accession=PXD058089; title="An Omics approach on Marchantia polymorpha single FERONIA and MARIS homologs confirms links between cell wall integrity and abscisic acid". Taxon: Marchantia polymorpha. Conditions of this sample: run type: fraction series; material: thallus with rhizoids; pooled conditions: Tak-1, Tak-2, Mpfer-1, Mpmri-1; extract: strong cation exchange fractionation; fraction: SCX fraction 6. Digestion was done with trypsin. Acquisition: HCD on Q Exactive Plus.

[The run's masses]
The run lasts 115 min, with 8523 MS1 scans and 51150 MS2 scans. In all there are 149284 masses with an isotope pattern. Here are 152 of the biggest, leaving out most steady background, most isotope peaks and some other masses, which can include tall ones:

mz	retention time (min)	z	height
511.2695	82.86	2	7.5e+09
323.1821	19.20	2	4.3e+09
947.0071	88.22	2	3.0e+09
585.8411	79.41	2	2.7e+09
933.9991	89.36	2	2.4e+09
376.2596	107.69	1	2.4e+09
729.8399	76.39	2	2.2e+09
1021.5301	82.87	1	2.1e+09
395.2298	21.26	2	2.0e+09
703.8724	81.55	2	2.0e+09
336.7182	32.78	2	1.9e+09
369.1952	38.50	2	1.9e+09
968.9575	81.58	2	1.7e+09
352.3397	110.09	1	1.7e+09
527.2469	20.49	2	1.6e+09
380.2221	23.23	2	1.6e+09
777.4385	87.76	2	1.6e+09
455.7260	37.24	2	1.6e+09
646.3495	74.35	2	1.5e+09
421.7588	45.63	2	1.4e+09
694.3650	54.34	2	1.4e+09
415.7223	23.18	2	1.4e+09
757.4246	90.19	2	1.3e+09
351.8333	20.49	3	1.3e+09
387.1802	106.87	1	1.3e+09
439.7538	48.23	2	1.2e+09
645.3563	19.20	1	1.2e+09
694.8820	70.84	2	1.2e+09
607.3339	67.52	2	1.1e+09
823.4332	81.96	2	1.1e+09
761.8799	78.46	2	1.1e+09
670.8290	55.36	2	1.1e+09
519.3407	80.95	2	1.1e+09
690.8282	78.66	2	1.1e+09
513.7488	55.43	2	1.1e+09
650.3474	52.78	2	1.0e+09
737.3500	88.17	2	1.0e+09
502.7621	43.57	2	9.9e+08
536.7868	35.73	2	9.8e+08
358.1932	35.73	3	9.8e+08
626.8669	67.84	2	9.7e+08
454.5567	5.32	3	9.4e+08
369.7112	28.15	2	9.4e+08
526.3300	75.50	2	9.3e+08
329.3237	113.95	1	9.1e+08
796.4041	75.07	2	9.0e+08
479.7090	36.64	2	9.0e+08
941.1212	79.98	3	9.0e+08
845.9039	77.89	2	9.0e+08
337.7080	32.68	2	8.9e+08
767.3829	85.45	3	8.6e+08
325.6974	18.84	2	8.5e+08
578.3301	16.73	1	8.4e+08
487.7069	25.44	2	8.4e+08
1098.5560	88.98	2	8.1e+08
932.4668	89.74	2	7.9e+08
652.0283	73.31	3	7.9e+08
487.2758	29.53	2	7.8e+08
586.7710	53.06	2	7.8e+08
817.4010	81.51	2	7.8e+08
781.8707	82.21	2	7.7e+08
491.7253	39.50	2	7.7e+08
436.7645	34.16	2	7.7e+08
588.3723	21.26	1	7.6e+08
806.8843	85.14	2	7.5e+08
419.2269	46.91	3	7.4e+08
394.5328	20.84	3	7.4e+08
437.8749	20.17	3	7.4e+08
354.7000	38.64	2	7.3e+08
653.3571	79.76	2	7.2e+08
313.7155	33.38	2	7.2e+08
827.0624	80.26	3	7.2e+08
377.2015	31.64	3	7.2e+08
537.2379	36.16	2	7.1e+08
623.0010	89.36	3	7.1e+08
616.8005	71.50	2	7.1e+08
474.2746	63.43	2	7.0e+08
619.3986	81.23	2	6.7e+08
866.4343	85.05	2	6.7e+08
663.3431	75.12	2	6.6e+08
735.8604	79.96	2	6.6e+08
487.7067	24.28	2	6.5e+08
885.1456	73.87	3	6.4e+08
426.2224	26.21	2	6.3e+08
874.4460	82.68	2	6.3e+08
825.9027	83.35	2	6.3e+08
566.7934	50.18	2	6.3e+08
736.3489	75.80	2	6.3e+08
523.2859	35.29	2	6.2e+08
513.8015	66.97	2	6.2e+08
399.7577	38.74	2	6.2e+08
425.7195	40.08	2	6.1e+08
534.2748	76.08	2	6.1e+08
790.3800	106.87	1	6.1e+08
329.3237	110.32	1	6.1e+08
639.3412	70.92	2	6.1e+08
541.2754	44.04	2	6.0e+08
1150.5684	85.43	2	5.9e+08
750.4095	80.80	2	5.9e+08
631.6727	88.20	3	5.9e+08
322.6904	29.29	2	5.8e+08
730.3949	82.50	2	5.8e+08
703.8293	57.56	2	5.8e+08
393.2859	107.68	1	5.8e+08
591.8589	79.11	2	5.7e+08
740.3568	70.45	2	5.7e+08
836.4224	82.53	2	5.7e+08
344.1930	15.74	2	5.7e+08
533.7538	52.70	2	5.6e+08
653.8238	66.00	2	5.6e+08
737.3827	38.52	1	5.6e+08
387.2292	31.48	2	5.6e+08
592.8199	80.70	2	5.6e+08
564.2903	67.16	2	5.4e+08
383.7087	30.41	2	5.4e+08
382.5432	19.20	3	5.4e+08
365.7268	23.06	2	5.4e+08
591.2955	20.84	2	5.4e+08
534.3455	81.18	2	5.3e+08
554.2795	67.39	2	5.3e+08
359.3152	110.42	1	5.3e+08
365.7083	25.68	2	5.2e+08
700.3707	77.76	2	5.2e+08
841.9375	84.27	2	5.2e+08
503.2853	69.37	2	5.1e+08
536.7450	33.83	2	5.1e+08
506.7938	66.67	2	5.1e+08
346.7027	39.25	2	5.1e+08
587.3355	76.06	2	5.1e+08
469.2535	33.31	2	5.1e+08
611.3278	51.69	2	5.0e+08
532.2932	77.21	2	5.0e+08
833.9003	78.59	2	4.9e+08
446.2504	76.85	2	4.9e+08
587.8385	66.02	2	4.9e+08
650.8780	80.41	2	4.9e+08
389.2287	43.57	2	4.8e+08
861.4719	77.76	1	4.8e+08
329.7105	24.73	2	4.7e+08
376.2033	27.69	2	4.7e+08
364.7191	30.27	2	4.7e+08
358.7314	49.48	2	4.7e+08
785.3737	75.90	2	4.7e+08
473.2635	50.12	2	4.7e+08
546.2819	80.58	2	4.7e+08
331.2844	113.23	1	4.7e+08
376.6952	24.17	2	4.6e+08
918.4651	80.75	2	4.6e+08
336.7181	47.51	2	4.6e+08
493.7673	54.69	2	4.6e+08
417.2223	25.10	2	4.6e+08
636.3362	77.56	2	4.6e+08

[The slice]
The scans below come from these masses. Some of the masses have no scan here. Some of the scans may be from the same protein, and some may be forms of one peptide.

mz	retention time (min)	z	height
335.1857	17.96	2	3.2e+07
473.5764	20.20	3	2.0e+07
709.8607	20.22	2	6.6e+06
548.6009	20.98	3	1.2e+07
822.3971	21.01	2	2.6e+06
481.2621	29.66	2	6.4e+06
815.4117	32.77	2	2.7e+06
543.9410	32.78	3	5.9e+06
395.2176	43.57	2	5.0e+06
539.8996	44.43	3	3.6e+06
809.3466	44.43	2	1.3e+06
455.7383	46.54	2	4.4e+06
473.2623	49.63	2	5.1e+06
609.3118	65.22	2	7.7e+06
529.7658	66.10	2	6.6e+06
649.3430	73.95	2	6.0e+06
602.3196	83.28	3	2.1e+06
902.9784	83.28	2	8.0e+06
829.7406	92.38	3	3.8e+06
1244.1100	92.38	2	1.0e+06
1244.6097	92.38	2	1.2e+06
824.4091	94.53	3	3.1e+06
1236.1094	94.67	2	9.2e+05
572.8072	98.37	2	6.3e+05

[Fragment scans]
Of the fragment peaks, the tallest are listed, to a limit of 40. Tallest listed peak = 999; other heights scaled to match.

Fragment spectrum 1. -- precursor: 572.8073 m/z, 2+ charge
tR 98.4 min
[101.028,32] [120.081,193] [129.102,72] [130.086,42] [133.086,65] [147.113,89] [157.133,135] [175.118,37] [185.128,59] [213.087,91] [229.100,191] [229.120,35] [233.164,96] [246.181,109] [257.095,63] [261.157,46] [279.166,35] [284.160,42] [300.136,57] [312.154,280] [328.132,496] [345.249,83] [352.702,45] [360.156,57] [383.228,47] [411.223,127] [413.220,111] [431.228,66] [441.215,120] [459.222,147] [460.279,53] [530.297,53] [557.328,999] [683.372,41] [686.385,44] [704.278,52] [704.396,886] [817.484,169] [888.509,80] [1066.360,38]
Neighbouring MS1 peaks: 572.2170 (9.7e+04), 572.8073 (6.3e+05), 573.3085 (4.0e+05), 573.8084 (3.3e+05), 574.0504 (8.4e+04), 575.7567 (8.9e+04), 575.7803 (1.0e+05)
What each peak is: 120.081 is imm(F), 129.102 is y1-H2O, 130.086 is y1-NH3, 147.113 is y1, 157.133 is internal LA-CO, 185.128 is internal LA, 213.087 is internal PD, 229.100 is a2, 233.164 is internal LF-CO, 246.181 is y2, 257.095 is b2, 261.157 is internal LF, 279.166 is y5^2+, 300.136 is a3, 312.154 is internal PDV, 328.132 is b3, 345.249 is y3, 352.702 is y6^2+, 360.156 is internal FPD, 411.223 is internal PDVV, 413.220 is a4, 441.215 is b4, 459.222 is internal FPDV, 460.279 is y4, 557.328 is y5, 686.385 is y6-H2O, 704.396 is y6, 817.484 is y7, 888.509 is y8
Rank 1: C[Pyro-carbamidomethyl]LALFPDVVK (medium, 75%)

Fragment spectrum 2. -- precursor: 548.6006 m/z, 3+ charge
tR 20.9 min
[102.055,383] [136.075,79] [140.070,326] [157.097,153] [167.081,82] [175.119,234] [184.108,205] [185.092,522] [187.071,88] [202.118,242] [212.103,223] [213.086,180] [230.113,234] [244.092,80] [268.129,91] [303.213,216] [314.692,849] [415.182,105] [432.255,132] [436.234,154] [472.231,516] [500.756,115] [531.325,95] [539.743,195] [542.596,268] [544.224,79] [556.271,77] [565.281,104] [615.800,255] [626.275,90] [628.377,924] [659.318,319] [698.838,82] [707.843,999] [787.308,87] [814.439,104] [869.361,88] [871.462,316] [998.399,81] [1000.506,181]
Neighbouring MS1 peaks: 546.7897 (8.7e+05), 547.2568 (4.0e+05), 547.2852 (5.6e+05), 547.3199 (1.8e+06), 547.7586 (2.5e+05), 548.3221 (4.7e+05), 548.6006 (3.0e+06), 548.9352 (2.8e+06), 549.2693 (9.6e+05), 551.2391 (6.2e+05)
What each peak is: 102.055 is imm(E), 157.097 is internal PS-CO, 167.081 is internal PS-H2O, 175.119 is y1, 185.092 is internal PS, 187.071 is internal EG, 202.118 is a2, 212.103 is b2-H2O, 213.086 is b2-NH3, 230.113 is b2, 244.092 is internal EGG, 303.213 is y2, 314.692 is y5^2+, 415.182 is internal PSTE, 432.255 is y3, 436.234 is y8^2+, 472.231 is y13^3+, 500.756 is y9^2+, 531.325 is y4, 542.596 is precursor-H2O^3+, 544.224 is internal PSTEE, 556.271 is y10-H2O^2+, 565.281 is y10^2+, 615.800 is y11^2+, 626.275 is b6-H2O, 628.377 is y5, 659.318 is y12^2+, 698.838 is y13-H2O^2+, 707.843 is y13^2+, 814.439 is y7, 869.361 is b9-H2O, 871.462 is y8, 998.399 is b10-H2O, 1000.506 is y9
Rank 1: QTPSTEEGGEPVEKR (high, 99%)

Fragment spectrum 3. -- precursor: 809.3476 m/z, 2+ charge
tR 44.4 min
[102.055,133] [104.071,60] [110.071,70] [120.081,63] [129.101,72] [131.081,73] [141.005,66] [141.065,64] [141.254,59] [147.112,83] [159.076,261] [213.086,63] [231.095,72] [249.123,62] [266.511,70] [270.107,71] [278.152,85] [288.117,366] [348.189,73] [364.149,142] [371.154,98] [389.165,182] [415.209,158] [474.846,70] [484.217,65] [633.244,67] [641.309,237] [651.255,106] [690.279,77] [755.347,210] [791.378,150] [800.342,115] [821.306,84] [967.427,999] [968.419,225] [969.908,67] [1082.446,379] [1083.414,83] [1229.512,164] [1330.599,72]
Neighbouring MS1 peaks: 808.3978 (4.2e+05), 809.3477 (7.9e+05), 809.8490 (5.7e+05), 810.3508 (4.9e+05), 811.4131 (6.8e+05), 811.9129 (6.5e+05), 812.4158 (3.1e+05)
What each peak is: 102.055 is imm(E), 110.071 is imm(H), 120.081 is imm(F), 129.101 is y1-H2O, 131.081 is a2, 141.065 is b2-H2O, 147.112 is y1, 159.076 is b2, 213.086 is internal DP, 231.095 is internal ET, 249.123 is internal TF, 270.107 is b3-H2O, 278.152 is y2, 288.117 is b3, 364.149 is internal TFD, 371.154 is b4-H2O, 389.165 is b4, 415.209 is y3, 484.217 is y8^2+, 633.244 is b6-H2O, 641.309 is y5, 651.255 is b6, 690.279 is internal PDNPEH, 755.347 is y6, 800.342 is precursor-H2O^2+, 967.427 is y8, 1082.446 is y9, 1229.512 is y10
Rank 1: TGETFDPDNPEHMK (high, 99%)

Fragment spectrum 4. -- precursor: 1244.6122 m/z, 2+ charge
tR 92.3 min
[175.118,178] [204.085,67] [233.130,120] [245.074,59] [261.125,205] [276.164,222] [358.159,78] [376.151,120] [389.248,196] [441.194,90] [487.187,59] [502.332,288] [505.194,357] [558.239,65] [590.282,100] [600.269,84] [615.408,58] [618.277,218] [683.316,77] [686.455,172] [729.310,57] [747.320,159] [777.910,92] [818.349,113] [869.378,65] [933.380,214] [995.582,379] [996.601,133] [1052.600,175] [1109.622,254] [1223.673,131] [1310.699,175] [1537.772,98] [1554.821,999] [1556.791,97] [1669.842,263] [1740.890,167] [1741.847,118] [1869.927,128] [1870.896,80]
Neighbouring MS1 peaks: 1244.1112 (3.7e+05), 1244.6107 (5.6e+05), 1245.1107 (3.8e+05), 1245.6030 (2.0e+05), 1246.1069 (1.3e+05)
What each peak is: 175.118 is y1, 233.130 is a2, 245.074 is internal DE, 261.125 is b2, 276.164 is y2, 358.159 is internal LDE, 376.151 is b3, 389.248 is y3, 441.194 is b4-CH4SO, 487.187 is b4-H2O, 502.332 is y4, 505.194 is b4, 590.282 is a5, 600.269 is b5-H2O, 615.408 is y5, 618.277 is b5, 683.316 is b6-CH4SO, 686.455 is y6, 729.310 is b6-H2O, 747.320 is b6, 777.910 is y15^2+, 818.349 is b7, 869.378 is b8-CH4SO, 933.380 is b8, 995.582 is y9, 1052.600 is y10, 1109.622 is y11, 1223.673 is y12, 1310.699 is y13, 1554.821 is y15, 1669.842 is y16, 1740.890 is y17, 1869.927 is y18
Rank 1: M[Oxidation]LDELEADPFSNGGPPDAILLTR with an M+1 precursor (high, 99%)

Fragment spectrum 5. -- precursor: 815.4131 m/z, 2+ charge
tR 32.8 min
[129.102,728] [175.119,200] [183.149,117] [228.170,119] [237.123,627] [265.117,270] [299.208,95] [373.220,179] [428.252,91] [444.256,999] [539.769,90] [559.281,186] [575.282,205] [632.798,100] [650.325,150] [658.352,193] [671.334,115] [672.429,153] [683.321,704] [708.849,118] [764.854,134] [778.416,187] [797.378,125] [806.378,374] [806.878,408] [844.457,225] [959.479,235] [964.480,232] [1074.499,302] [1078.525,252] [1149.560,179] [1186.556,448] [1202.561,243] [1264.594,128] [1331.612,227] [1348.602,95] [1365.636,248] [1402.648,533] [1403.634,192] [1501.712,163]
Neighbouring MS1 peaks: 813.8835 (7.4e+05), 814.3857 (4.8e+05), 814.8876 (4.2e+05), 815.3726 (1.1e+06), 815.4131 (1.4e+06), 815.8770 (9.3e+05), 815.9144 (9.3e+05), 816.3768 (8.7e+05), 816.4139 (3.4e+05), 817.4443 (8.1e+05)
What each peak is: 175.119 is y1, 228.170 is b2, 299.208 is b3, 373.220 is y3, 428.252 is b4, 444.256 is y4, 559.281 is y5, 658.352 is y6, 671.334 is b6, 844.457 is y8, 959.479 is y9, 1074.499 is y10, 1186.556 is b11, 1202.561 is y11, 1331.612 is y12, 1402.648 is y13, 1501.712 is y14
Rank 1: KVAEQDDSVVDAPTR (fairly high, 90%)
Likely interfering peptide: TYTDANGEKQEFAR, charge 2, m/z 815.38; its peaks: 265.117 is b2, 650.325 is y5, 778.416 is y6, 964.480 is y8, 1078.525 is y9, 1149.560 is y10, 1264.594 is y11, 1365.636 is y12

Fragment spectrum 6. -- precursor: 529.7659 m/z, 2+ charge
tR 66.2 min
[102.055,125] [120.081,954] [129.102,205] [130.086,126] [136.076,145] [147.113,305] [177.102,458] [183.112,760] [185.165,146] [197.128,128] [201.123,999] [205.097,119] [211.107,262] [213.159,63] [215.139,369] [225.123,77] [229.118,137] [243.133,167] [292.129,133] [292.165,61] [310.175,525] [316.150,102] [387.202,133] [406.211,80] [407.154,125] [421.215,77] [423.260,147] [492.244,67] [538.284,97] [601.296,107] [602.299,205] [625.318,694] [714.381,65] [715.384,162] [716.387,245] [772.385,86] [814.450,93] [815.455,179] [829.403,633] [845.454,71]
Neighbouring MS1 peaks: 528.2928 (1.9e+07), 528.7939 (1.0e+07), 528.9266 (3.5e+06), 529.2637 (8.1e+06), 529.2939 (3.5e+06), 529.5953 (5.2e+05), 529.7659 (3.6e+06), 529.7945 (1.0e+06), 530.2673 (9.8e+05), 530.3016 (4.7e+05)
What each peak is: 102.055 is a1, 120.081 is imm(F), 129.102 is y1-H2O, 130.086 is y1-NH3, 136.076 is imm(Y), 147.113 is y1, 177.102 is internal GF-CO, 201.123 is a2, 205.097 is internal GF, 211.107 is b2-H2O, 229.118 is b2, 292.129 is internal GFS, 292.165 is y2-H2O, 310.175 is y2, 316.150 is internal SDI, 407.154 is internal GFSD, 423.260 is y3, 538.284 is y4, 625.318 is y5, 772.385 is y6, 829.403 is y7
Rank 1: EVGFSDIYK with an M+1 precursor (high, 99%)

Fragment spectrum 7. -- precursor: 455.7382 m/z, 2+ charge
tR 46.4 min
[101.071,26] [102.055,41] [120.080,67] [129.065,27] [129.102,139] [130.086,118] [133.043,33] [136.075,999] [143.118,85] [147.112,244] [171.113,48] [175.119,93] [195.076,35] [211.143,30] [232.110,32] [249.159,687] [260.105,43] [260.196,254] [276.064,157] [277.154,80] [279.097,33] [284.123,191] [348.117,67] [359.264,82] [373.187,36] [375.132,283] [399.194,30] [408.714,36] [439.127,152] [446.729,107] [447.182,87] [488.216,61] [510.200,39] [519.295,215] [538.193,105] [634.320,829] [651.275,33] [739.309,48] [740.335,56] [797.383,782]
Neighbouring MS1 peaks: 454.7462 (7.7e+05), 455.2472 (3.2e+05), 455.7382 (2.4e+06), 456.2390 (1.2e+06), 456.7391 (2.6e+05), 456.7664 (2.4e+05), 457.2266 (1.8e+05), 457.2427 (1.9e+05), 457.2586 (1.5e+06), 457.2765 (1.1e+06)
What each peak is: 129.102 is y1-H2O, 130.086 is y1-NH3, 133.043 is imm(C(cam)), 136.075 is imm(Y), 147.112 is y1, 232.110 is internal C[Carbamidomethyl]V-CO, 249.159 is a2, 260.105 is internal C[Carbamidomethyl]V, 260.196 is y2, 276.064 is internal DC[Carbamidomethyl], 277.154 is b2, 279.097 is internal YD, 359.264 is y3, 373.187 is internal C[Carbamidomethyl]VI, 375.132 is internal DC[Carbamidomethyl]V, 399.194 is y6^2+, 439.127 is internal YDC[Carbamidomethyl], 446.729 is precursor-H2O^2+, 488.216 is internal DC[Carbamidomethyl]VI, 519.295 is y4, 538.193 is internal YDC[Carbamidomethyl]V, 634.320 is y5, 651.275 is b5, 797.383 is y6
Rank 1: LYDC[Carbamidomethyl]VIK (high, 99%)

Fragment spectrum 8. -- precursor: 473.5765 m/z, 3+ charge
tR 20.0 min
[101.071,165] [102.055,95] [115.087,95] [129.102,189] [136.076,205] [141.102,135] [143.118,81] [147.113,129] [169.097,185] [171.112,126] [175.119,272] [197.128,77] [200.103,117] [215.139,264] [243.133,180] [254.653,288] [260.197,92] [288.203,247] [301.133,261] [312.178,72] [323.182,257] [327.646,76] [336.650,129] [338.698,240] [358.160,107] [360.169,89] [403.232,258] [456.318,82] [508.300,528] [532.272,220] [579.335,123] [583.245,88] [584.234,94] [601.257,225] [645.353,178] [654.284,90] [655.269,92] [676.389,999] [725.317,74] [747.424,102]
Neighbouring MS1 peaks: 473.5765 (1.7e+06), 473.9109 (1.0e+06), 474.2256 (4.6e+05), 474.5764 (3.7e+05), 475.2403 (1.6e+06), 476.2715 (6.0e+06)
What each peak is: 101.071 is a1, 141.102 is internal AP-CO, 169.097 is internal AP, 175.119 is y1, 197.128 is internal PV, 200.103 is internal QA, 254.653 is y4^2+, 312.178 is y2, 338.698 is y6^2+, 508.300 is y4, 579.335 is y5, 583.245 is b5-H2O, 584.234 is b5-NH3, 601.257 is b5, 654.284 is b6-H2O, 655.269 is b6-NH3, 676.389 is y6, 725.317 is b7-H2O, 747.424 is y7
Rank 1: QDTQQAAPAPVHR (high, 99%)

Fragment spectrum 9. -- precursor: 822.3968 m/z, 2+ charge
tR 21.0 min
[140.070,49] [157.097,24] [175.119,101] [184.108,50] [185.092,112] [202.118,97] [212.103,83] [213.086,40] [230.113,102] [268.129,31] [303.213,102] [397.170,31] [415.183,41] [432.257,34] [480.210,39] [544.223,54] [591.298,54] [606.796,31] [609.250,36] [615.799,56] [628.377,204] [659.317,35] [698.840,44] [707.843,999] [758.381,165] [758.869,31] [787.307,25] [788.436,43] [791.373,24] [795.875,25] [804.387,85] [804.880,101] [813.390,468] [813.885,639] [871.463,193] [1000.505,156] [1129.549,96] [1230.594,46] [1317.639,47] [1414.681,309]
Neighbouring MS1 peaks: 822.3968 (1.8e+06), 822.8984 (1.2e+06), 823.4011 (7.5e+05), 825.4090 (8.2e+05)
Same neutral mass as scan 2, in a different charge state and at about the same time. Shared peaks include scan 2's y2, y3, y5, y8, y9, y11^2+, y12^2+ and y13^2+.
What each peak is: 157.097 is internal PS-CO, 175.119 is y1, 185.092 is internal PS, 202.118 is a2, 212.103 is b2-H2O, 213.086 is b2-NH3, 230.113 is b2, 303.213 is y2, 397.170 is b4-NH3, 415.183 is internal PSTE, 432.257 is y3, 544.223 is internal PSTEE, 606.796 is y11-H2O^2+, 615.799 is y11^2+, 628.377 is y5, 659.317 is y12^2+, 698.840 is y13-H2O^2+, 707.843 is y13^2+, 813.390 is precursor-H2O^2+, 813.885 is precursor-NH3^2+, 871.463 is y8, 1000.505 is y9, 1129.549 is y10, 1230.594 is y11, 1414.681 is y13
Rank 1: QTPSTEEGGEPVEKR (high, 99%)

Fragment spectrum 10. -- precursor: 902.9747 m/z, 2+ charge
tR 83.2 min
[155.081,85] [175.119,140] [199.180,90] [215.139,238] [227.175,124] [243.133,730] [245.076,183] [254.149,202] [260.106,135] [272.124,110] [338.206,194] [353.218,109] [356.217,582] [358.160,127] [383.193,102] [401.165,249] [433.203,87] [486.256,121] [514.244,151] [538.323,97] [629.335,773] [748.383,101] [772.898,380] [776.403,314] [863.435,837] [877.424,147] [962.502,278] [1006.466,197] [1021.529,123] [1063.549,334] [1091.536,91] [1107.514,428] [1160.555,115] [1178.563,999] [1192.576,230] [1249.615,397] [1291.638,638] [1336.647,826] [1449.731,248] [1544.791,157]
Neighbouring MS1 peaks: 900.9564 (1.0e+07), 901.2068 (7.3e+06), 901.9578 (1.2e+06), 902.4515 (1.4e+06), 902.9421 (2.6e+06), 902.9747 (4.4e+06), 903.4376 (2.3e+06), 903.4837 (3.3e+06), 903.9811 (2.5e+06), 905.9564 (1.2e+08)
What each peak is: 175.119 is y1, 199.180 is internal LL-CO, 215.139 is a2, 227.175 is internal LL, 243.133 is b2, 338.206 is b3-H2O, 356.217 is b3, 538.323 is b5-H2O, 629.335 is y6, 772.898 is y15-H2O^2+, 776.403 is y7, 863.435 is y8, 962.502 is y9, 1063.549 is y10, 1249.615 is y12, 1336.647 is y13, 1449.731 is y14, 1544.791 is y15-H2O
Rank 1: ELLLSADTVSFPQGTAR (high, 99%)

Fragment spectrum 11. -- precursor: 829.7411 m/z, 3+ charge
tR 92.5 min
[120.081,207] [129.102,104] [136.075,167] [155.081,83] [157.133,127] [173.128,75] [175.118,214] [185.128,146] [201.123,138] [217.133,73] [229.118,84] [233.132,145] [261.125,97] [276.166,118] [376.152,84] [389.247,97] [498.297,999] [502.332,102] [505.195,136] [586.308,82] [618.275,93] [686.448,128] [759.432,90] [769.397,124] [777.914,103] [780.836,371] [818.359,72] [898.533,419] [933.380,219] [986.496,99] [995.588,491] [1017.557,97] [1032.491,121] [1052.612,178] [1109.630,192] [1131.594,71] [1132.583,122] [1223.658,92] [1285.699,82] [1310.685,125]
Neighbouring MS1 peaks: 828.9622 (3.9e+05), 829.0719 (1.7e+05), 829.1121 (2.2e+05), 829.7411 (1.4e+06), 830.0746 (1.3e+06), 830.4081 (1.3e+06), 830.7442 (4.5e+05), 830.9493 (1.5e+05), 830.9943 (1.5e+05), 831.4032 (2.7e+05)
What each peak is: 120.081 is imm(F), 155.081 is internal GP, 157.133 is internal AI-CO, 175.118 is y1, 185.128 is internal AI, 201.123 is internal LD-CO, 229.118 is internal LD, 233.132 is a2, 261.125 is b2, 276.166 is y2, 376.152 is b3, 389.247 is y3, 498.297 is y9^2+, 502.332 is y4, 505.195 is b4, 618.275 is b5, 686.448 is y6, 769.397 is y15-NH3^2+, 777.914 is y15^2+, 818.359 is b7, 898.533 is y8, 933.380 is b8, 995.588 is y9, 1052.612 is y10, 1109.630 is y11, 1223.658 is y12, 1310.685 is y13
Rank 1: M[Oxidation]LDELEADPFSNGGPPDAILLTR (high, 99%)

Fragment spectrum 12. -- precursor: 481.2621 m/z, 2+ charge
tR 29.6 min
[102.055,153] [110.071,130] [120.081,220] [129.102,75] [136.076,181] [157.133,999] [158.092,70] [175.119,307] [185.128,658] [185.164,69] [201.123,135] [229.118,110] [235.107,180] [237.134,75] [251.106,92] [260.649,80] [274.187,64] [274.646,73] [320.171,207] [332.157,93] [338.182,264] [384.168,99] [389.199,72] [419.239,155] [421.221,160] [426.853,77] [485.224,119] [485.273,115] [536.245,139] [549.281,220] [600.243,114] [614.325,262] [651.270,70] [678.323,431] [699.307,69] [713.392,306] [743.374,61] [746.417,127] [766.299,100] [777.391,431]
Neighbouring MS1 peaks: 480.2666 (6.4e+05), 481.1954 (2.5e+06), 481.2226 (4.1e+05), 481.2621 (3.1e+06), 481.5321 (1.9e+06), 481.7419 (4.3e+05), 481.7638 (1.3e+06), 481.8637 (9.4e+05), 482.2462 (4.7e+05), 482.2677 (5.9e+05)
What each peak is: 102.055 is imm(E), 157.133 is a2, 158.092 is y1-NH3, 175.119 is y1, 185.128 is b2, 201.123 is internal VE-CO, 229.118 is internal VE, 274.187 is y2, 389.199 is y6^2+, 421.221 is y3, 549.281 is y4, 614.325 is y5-CH4SO, 678.323 is y5, 713.392 is y6-CH4SO, 777.391 is y6
Rank 1: ALVEQM[Oxidation]VR (high, 99%)

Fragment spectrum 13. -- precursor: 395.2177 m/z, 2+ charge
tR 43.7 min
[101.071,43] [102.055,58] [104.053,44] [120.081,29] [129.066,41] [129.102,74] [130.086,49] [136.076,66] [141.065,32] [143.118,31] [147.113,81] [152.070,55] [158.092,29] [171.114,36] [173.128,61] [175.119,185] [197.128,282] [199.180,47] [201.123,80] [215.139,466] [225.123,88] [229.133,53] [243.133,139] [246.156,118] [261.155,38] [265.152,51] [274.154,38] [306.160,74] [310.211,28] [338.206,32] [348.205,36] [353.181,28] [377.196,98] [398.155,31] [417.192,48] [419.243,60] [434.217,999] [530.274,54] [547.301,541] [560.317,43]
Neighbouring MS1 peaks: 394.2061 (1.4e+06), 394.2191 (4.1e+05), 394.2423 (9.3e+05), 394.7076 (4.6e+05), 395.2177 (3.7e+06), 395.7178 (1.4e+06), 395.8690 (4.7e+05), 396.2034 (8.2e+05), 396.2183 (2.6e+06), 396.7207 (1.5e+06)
What each peak is: 102.055 is a1, 104.053 is imm(M), 143.118 is internal IG-CO, 158.092 is y1-NH3, 171.114 is internal IG, 175.119 is y1, 215.139 is a2, 225.123 is b2-H2O, 243.133 is b2, 246.156 is y2, 274.154 is y5^2+, 338.206 is b3-H2O, 377.196 is y3, 417.192 is y4-NH3, 434.217 is y4, 530.274 is y5-NH3, 547.301 is y5
Rank 1: ELIGMAR (high, 99%)

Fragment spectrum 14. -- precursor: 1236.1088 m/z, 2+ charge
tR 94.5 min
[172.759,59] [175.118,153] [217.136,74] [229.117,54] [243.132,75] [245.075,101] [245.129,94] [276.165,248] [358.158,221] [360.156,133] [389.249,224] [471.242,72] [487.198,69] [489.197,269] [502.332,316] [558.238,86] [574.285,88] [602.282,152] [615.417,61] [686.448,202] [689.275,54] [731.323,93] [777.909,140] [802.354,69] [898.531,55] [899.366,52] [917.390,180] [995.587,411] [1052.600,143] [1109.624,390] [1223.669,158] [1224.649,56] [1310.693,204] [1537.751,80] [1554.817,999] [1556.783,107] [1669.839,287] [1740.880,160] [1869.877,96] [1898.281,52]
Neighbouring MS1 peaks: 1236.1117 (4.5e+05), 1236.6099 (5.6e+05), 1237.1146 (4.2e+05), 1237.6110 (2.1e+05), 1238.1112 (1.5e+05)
Relative to scan 11, this peptide measures about 16.00 Da lighter. Recurring here: that scan's y6, y8, y9, y10, y11, y12, y13 and y15^2+. Moved by the same mass: that scan's b2 to 245.129, b3 to 360.156, b4 to 489.197, b5 to 602.282, b7 to 802.354.
What each peak is: 175.118 is y1, 217.136 is a2, 229.117 is internal LD, 243.132 is internal EL, 245.075 is internal DE, 245.129 is b2, 276.165 is y2, 358.158 is internal LDE, 360.156 is b3, 389.249 is y3, 471.242 is internal LDEL, 487.198 is internal DELE, 489.197 is b4, 502.332 is y4, 574.285 is a5, 602.282 is b5, 615.417 is y5, 686.448 is y6, 731.323 is b6, 777.909 is y15^2+, 802.354 is b7, 898.531 is y8, 899.366 is b8-H2O, 917.390 is b8, 995.587 is y9, 1052.600 is y10, 1109.624 is y11, 1223.669 is y12, 1310.693 is y13, 1554.817 is y15, 1669.839 is y16, 1740.880 is y17
Rank 1: MLDELEADPFSNGGPPDAILLTR (high, 99%)

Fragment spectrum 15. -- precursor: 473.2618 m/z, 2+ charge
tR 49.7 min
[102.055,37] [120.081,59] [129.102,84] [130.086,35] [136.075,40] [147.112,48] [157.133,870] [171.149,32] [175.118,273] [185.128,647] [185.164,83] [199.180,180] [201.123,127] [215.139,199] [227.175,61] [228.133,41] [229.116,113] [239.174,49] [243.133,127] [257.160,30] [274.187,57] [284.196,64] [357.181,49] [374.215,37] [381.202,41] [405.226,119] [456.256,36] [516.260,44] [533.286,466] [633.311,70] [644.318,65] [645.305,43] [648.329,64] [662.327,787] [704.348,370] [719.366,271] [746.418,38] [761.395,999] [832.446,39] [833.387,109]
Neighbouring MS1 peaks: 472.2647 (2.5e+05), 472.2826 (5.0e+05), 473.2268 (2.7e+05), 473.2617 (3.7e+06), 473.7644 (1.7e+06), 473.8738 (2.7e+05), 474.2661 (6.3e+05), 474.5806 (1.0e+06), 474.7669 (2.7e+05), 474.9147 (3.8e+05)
Relative to scan 12, this peptide measures about 16.00 Da lighter. Shared peaks include that scan's b2, y1 and y2. Shifted by that mass, divided by the ion's charge: that scan's y3 to 405.226, y4 to 533.286, y5 to 662.327, y6 to 761.395, y6^2+ to 381.202.
What each peak is: 102.055 is imm(E), 157.133 is a2, 175.118 is y1, 185.128 is b2, 201.123 is internal VE-CO, 229.116 is internal VE, 257.160 is y2-NH3, 274.187 is y2, 284.196 is b3, 381.202 is y6^2+, 405.226 is y3, 516.260 is y4-NH3, 533.286 is y4, 644.318 is y5-H2O, 645.305 is y5-NH3, 662.327 is y5, 761.395 is y6
Rank 1: ALVEQMVR (high, 99%)

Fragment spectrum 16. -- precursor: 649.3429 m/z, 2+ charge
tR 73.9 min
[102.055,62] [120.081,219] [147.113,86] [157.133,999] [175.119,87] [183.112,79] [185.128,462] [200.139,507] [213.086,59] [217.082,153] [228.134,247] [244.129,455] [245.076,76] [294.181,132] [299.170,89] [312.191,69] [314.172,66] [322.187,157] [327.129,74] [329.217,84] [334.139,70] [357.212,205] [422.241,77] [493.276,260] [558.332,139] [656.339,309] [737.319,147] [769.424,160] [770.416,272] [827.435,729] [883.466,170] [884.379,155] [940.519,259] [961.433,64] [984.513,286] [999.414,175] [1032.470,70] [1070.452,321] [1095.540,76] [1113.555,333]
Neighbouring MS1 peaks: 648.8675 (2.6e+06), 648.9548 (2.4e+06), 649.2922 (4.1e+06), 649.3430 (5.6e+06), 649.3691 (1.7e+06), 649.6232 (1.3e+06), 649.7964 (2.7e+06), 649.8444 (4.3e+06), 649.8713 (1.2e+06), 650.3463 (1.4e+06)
What each peak is: 102.055 is imm(E), 120.081 is imm(F), 147.113 is y1, 157.133 is a2, 185.128 is b2, 200.139 is internal NL-CO, 228.134 is internal NL, 294.181 is y2, 314.172 is b3, 422.241 is y3, 493.276 is y4, 656.339 is y5, 769.424 is y6, 883.466 is y7, 984.513 is y8, 1095.540 is y9-H2O, 1113.555 is y9
Rank 1: AIETNLYAQFK (high, 99%)

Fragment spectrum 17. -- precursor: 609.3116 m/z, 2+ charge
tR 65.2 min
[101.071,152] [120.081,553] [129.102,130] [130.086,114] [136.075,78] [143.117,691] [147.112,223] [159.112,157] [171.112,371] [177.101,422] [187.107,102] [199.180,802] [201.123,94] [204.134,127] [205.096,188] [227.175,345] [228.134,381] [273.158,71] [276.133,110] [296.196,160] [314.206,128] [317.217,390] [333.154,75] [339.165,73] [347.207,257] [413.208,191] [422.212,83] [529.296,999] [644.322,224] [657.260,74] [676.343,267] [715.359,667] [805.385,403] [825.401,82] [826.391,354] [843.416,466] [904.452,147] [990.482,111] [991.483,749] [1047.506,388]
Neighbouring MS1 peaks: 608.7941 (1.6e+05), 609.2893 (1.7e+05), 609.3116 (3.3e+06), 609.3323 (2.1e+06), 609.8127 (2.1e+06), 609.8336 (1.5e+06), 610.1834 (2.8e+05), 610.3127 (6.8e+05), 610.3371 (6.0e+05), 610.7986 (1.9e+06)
What each peak is: 101.071 is imm(Q), 120.081 is imm(F), 129.102 is y1-H2O, 130.086 is y1-NH3, 143.117 is a2, 147.112 is y1, 171.112 is b2, 177.101 is internal GF-CO, 205.096 is internal GF, 228.134 is b3, 276.133 is internal FQ, 317.217 is y3, 333.154 is internal GFQ, 413.208 is y8-H2O^2+, 422.212 is y8^2+, 529.296 is y5, 644.322 is y6, 715.359 is y7, 825.401 is y8-H2O, 826.391 is y8-NH3, 843.416 is y8, 990.482 is y9, 1047.506 is y10
Rank 1: GLGFQADPDGIK (high, 98%)

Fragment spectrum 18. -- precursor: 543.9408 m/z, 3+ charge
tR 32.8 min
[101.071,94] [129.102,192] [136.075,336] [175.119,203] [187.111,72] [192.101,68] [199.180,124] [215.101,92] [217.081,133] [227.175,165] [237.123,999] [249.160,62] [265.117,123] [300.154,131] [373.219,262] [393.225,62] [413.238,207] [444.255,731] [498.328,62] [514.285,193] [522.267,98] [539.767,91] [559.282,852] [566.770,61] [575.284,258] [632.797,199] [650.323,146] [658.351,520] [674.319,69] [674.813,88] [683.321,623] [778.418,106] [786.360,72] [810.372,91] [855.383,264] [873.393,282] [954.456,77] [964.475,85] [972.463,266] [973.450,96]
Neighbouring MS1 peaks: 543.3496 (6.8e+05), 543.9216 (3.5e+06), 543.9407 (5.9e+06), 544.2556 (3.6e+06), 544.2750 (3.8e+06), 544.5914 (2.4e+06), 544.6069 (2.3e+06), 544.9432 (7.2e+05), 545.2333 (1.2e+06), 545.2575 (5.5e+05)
Same neutral mass as scan 5, at another charge and at about the same time. Recurring here: scan 5's y1, y3, y4, y5 and y6.
What each peak is: 101.071 is imm(Q), 175.119 is y1, 187.111 is y3^2+, 215.101 is internal VD, 300.154 is internal VAE, 373.219 is y3, 444.255 is y4, 559.282 is y5, 658.351 is y6, 786.360 is b7, 855.383 is b8-H2O, 873.393 is b8, 954.456 is b9-H2O, 972.463 is b9
Rank 1: KVAEQDDSVVDAPTR (high, 99%)
Likely interfering peptide: TYTDANGEKQEFAR, charge 3, m/z 543.92; its peaks: 265.117 is b2, 393.225 is y3, 522.267 is y4, 650.323 is y5, 778.418 is y6

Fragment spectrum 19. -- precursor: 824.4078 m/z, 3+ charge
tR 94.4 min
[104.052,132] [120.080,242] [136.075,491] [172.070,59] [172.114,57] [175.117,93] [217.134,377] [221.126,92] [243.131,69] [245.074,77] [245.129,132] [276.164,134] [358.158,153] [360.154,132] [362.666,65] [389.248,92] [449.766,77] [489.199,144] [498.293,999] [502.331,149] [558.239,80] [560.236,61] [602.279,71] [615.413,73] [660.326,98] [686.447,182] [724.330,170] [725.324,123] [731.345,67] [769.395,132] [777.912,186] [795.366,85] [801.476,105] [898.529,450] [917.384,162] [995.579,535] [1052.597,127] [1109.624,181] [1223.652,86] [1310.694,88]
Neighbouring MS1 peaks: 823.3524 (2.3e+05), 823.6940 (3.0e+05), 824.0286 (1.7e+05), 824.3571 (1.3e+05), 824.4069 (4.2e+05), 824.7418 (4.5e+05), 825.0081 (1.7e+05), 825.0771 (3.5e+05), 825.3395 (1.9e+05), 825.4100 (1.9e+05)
The same neutral mass as scan 14, at another charge and at about the same time. Recurring here: scan 14's y6, y8, y9, y10, y11, y12, y13 and y15^2+.
What each peak is: 104.052 is imm(M), 120.080 is imm(F), 172.070 is internal NG, 175.117 is y1, 217.134 is a2, 243.131 is internal EL, 245.074 is internal DE, 245.129 is b2, 276.164 is y2, 358.158 is internal LDE, 360.154 is b3, 389.248 is y3, 449.766 is y8^2+, 489.199 is b4, 498.293 is y9^2+, 502.331 is y4, 602.279 is b5, 615.413 is y5, 686.447 is y6, 769.395 is y15-NH3^2+, 777.912 is y15^2+, 801.476 is y7, 898.529 is y8, 917.384 is b8, 995.579 is y9, 1052.597 is y10, 1109.624 is y11, 1223.652 is y12, 1310.694 is y13
Rank 1: MLDELEADPFSNGGPPDAILLTR (high, 99%)

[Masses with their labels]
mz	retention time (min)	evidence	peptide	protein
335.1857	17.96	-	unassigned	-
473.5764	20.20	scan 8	QDTQQAAPAPVHR	Activator of Hsp90 ATPase AHSA1-like N-terminal domain-containing protein (A0AAF6BW11)
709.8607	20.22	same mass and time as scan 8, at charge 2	QDTQQAAPAPVHR	Activator of Hsp90 ATPase AHSA1-like N-terminal domain-containing protein (A0AAF6BW11)
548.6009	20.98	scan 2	QTPSTEEGGEPVEKR	N-acetyltransferase domain-containing protein (A0AAF6BL21)
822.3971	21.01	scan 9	QTPSTEEGGEPVEKR	N-acetyltransferase domain-containing protein (A0AAF6BL21)
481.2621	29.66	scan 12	ALVEQM[Oxidation]VR	N-acetyltransferase domain-containing protein (A0AAF6BL21)
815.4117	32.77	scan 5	KVAEQDDSVVDAPTR	Damage-control phosphatase ARMT1-like metal-binding domain-containing protein (A0A2R6XDQ8)
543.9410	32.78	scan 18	KVAEQDDSVVDAPTR	Damage-control phosphatase ARMT1-like metal-binding domain-containing protein (A0A2R6XDQ8)
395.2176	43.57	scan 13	ELIGMAR	N-acetyltransferase domain-containing protein (A0AAF6BL21)
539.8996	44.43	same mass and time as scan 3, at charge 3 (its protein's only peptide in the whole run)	TGETFDPDNPEHMK	NEDD8-activating enzyme E1 catalytic subunit (A0A176WMK0) (rests on one peptide)
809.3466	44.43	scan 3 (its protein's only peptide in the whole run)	TGETFDPDNPEHMK	NEDD8-activating enzyme E1 catalytic subunit (A0A176WMK0) (rests on one peptide)
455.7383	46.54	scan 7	LYDC[Carbamidomethyl]VIK	Damage-control phosphatase ARMT1-like metal-binding domain-containing protein (A0A2R6XDQ8)
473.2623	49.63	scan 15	ALVEQMVR	N-acetyltransferase domain-containing protein (A0AAF6BL21)
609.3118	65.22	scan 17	GLGFQADPDGIK	a variant or close relative of N-acetyltransferase domain-containing protein (A0AAF6BL21)
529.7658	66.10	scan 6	EVGFSDIYK with an M+1 precursor	Damage-control phosphatase ARMT1-like metal-binding domain-containing protein (A0A2R6XDQ8)
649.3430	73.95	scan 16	AIETNLYAQFK	Damage-control phosphatase ARMT1-like metal-binding domain-containing protein (A0A2R6XDQ8)
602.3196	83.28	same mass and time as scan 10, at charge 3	ELLLSADTVSFPQGTAR	Activator of Hsp90 ATPase AHSA1-like N-terminal domain-containing protein (A0AAF6BW11)
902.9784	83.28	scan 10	ELLLSADTVSFPQGTAR	Activator of Hsp90 ATPase AHSA1-like N-terminal domain-containing protein (A0AAF6BW11)
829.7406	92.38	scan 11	M[Oxidation]LDELEADPFSNGGPPDAILLTR	Damage-control phosphatase ARMT1-like metal-binding domain-containing protein (A0A2R6XDQ8)
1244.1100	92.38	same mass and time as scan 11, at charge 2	M[Oxidation]LDELEADPFSNGGPPDAILLTR	Damage-control phosphatase ARMT1-like metal-binding domain-containing protein (A0A2R6XDQ8)
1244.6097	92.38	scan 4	M[Oxidation]LDELEADPFSNGGPPDAILLTR with an M+1 precursor	Damage-control phosphatase ARMT1-like metal-binding domain-containing protein (A0A2R6XDQ8)
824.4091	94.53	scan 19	MLDELEADPFSNGGPPDAILLTR	Damage-control phosphatase ARMT1-like metal-binding domain-containing protein (A0A2R6XDQ8)
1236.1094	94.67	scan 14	MLDELEADPFSNGGPPDAILLTR	Damage-control phosphatase ARMT1-like metal-binding domain-containing protein (A0A2R6XDQ8)
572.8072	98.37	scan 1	C[Pyro-carbamidomethyl]LALFPDVVK (uncertain)	Damage-control phosphatase ARMT1-like metal-binding domain-containing protein (A0A2R6XDQ8), if the peptide is right

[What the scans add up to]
- Scans 2, 9, 12, 13, 15 and 17: 4 peptides of N-acetyltransferase domain-containing protein (Mp_5g22230, A0AAF6BL21) or of its close relatives.
- Scans 4, 5, 6, 7, 11, 14, 16, 18 and 19: 5 peptides of Damage-control phosphatase ARMT1-like metal-binding domain-containing protein (MARPO_0021s0096, A0A2R6XDQ8). These scans cover residues 57-71, 82-104, 112-120, 324-334 and 356-362 of its 368 residues. Scan 1 may belong here too.
- Scans 8 and 10: 2 peptides of Activator of Hsp90 ATPase AHSA1-like N-terminal domain-containing protein (Mp_7g04270, A0AAF6BW11). These scans cover residues 16-28 and 71-87 of its 194 residues.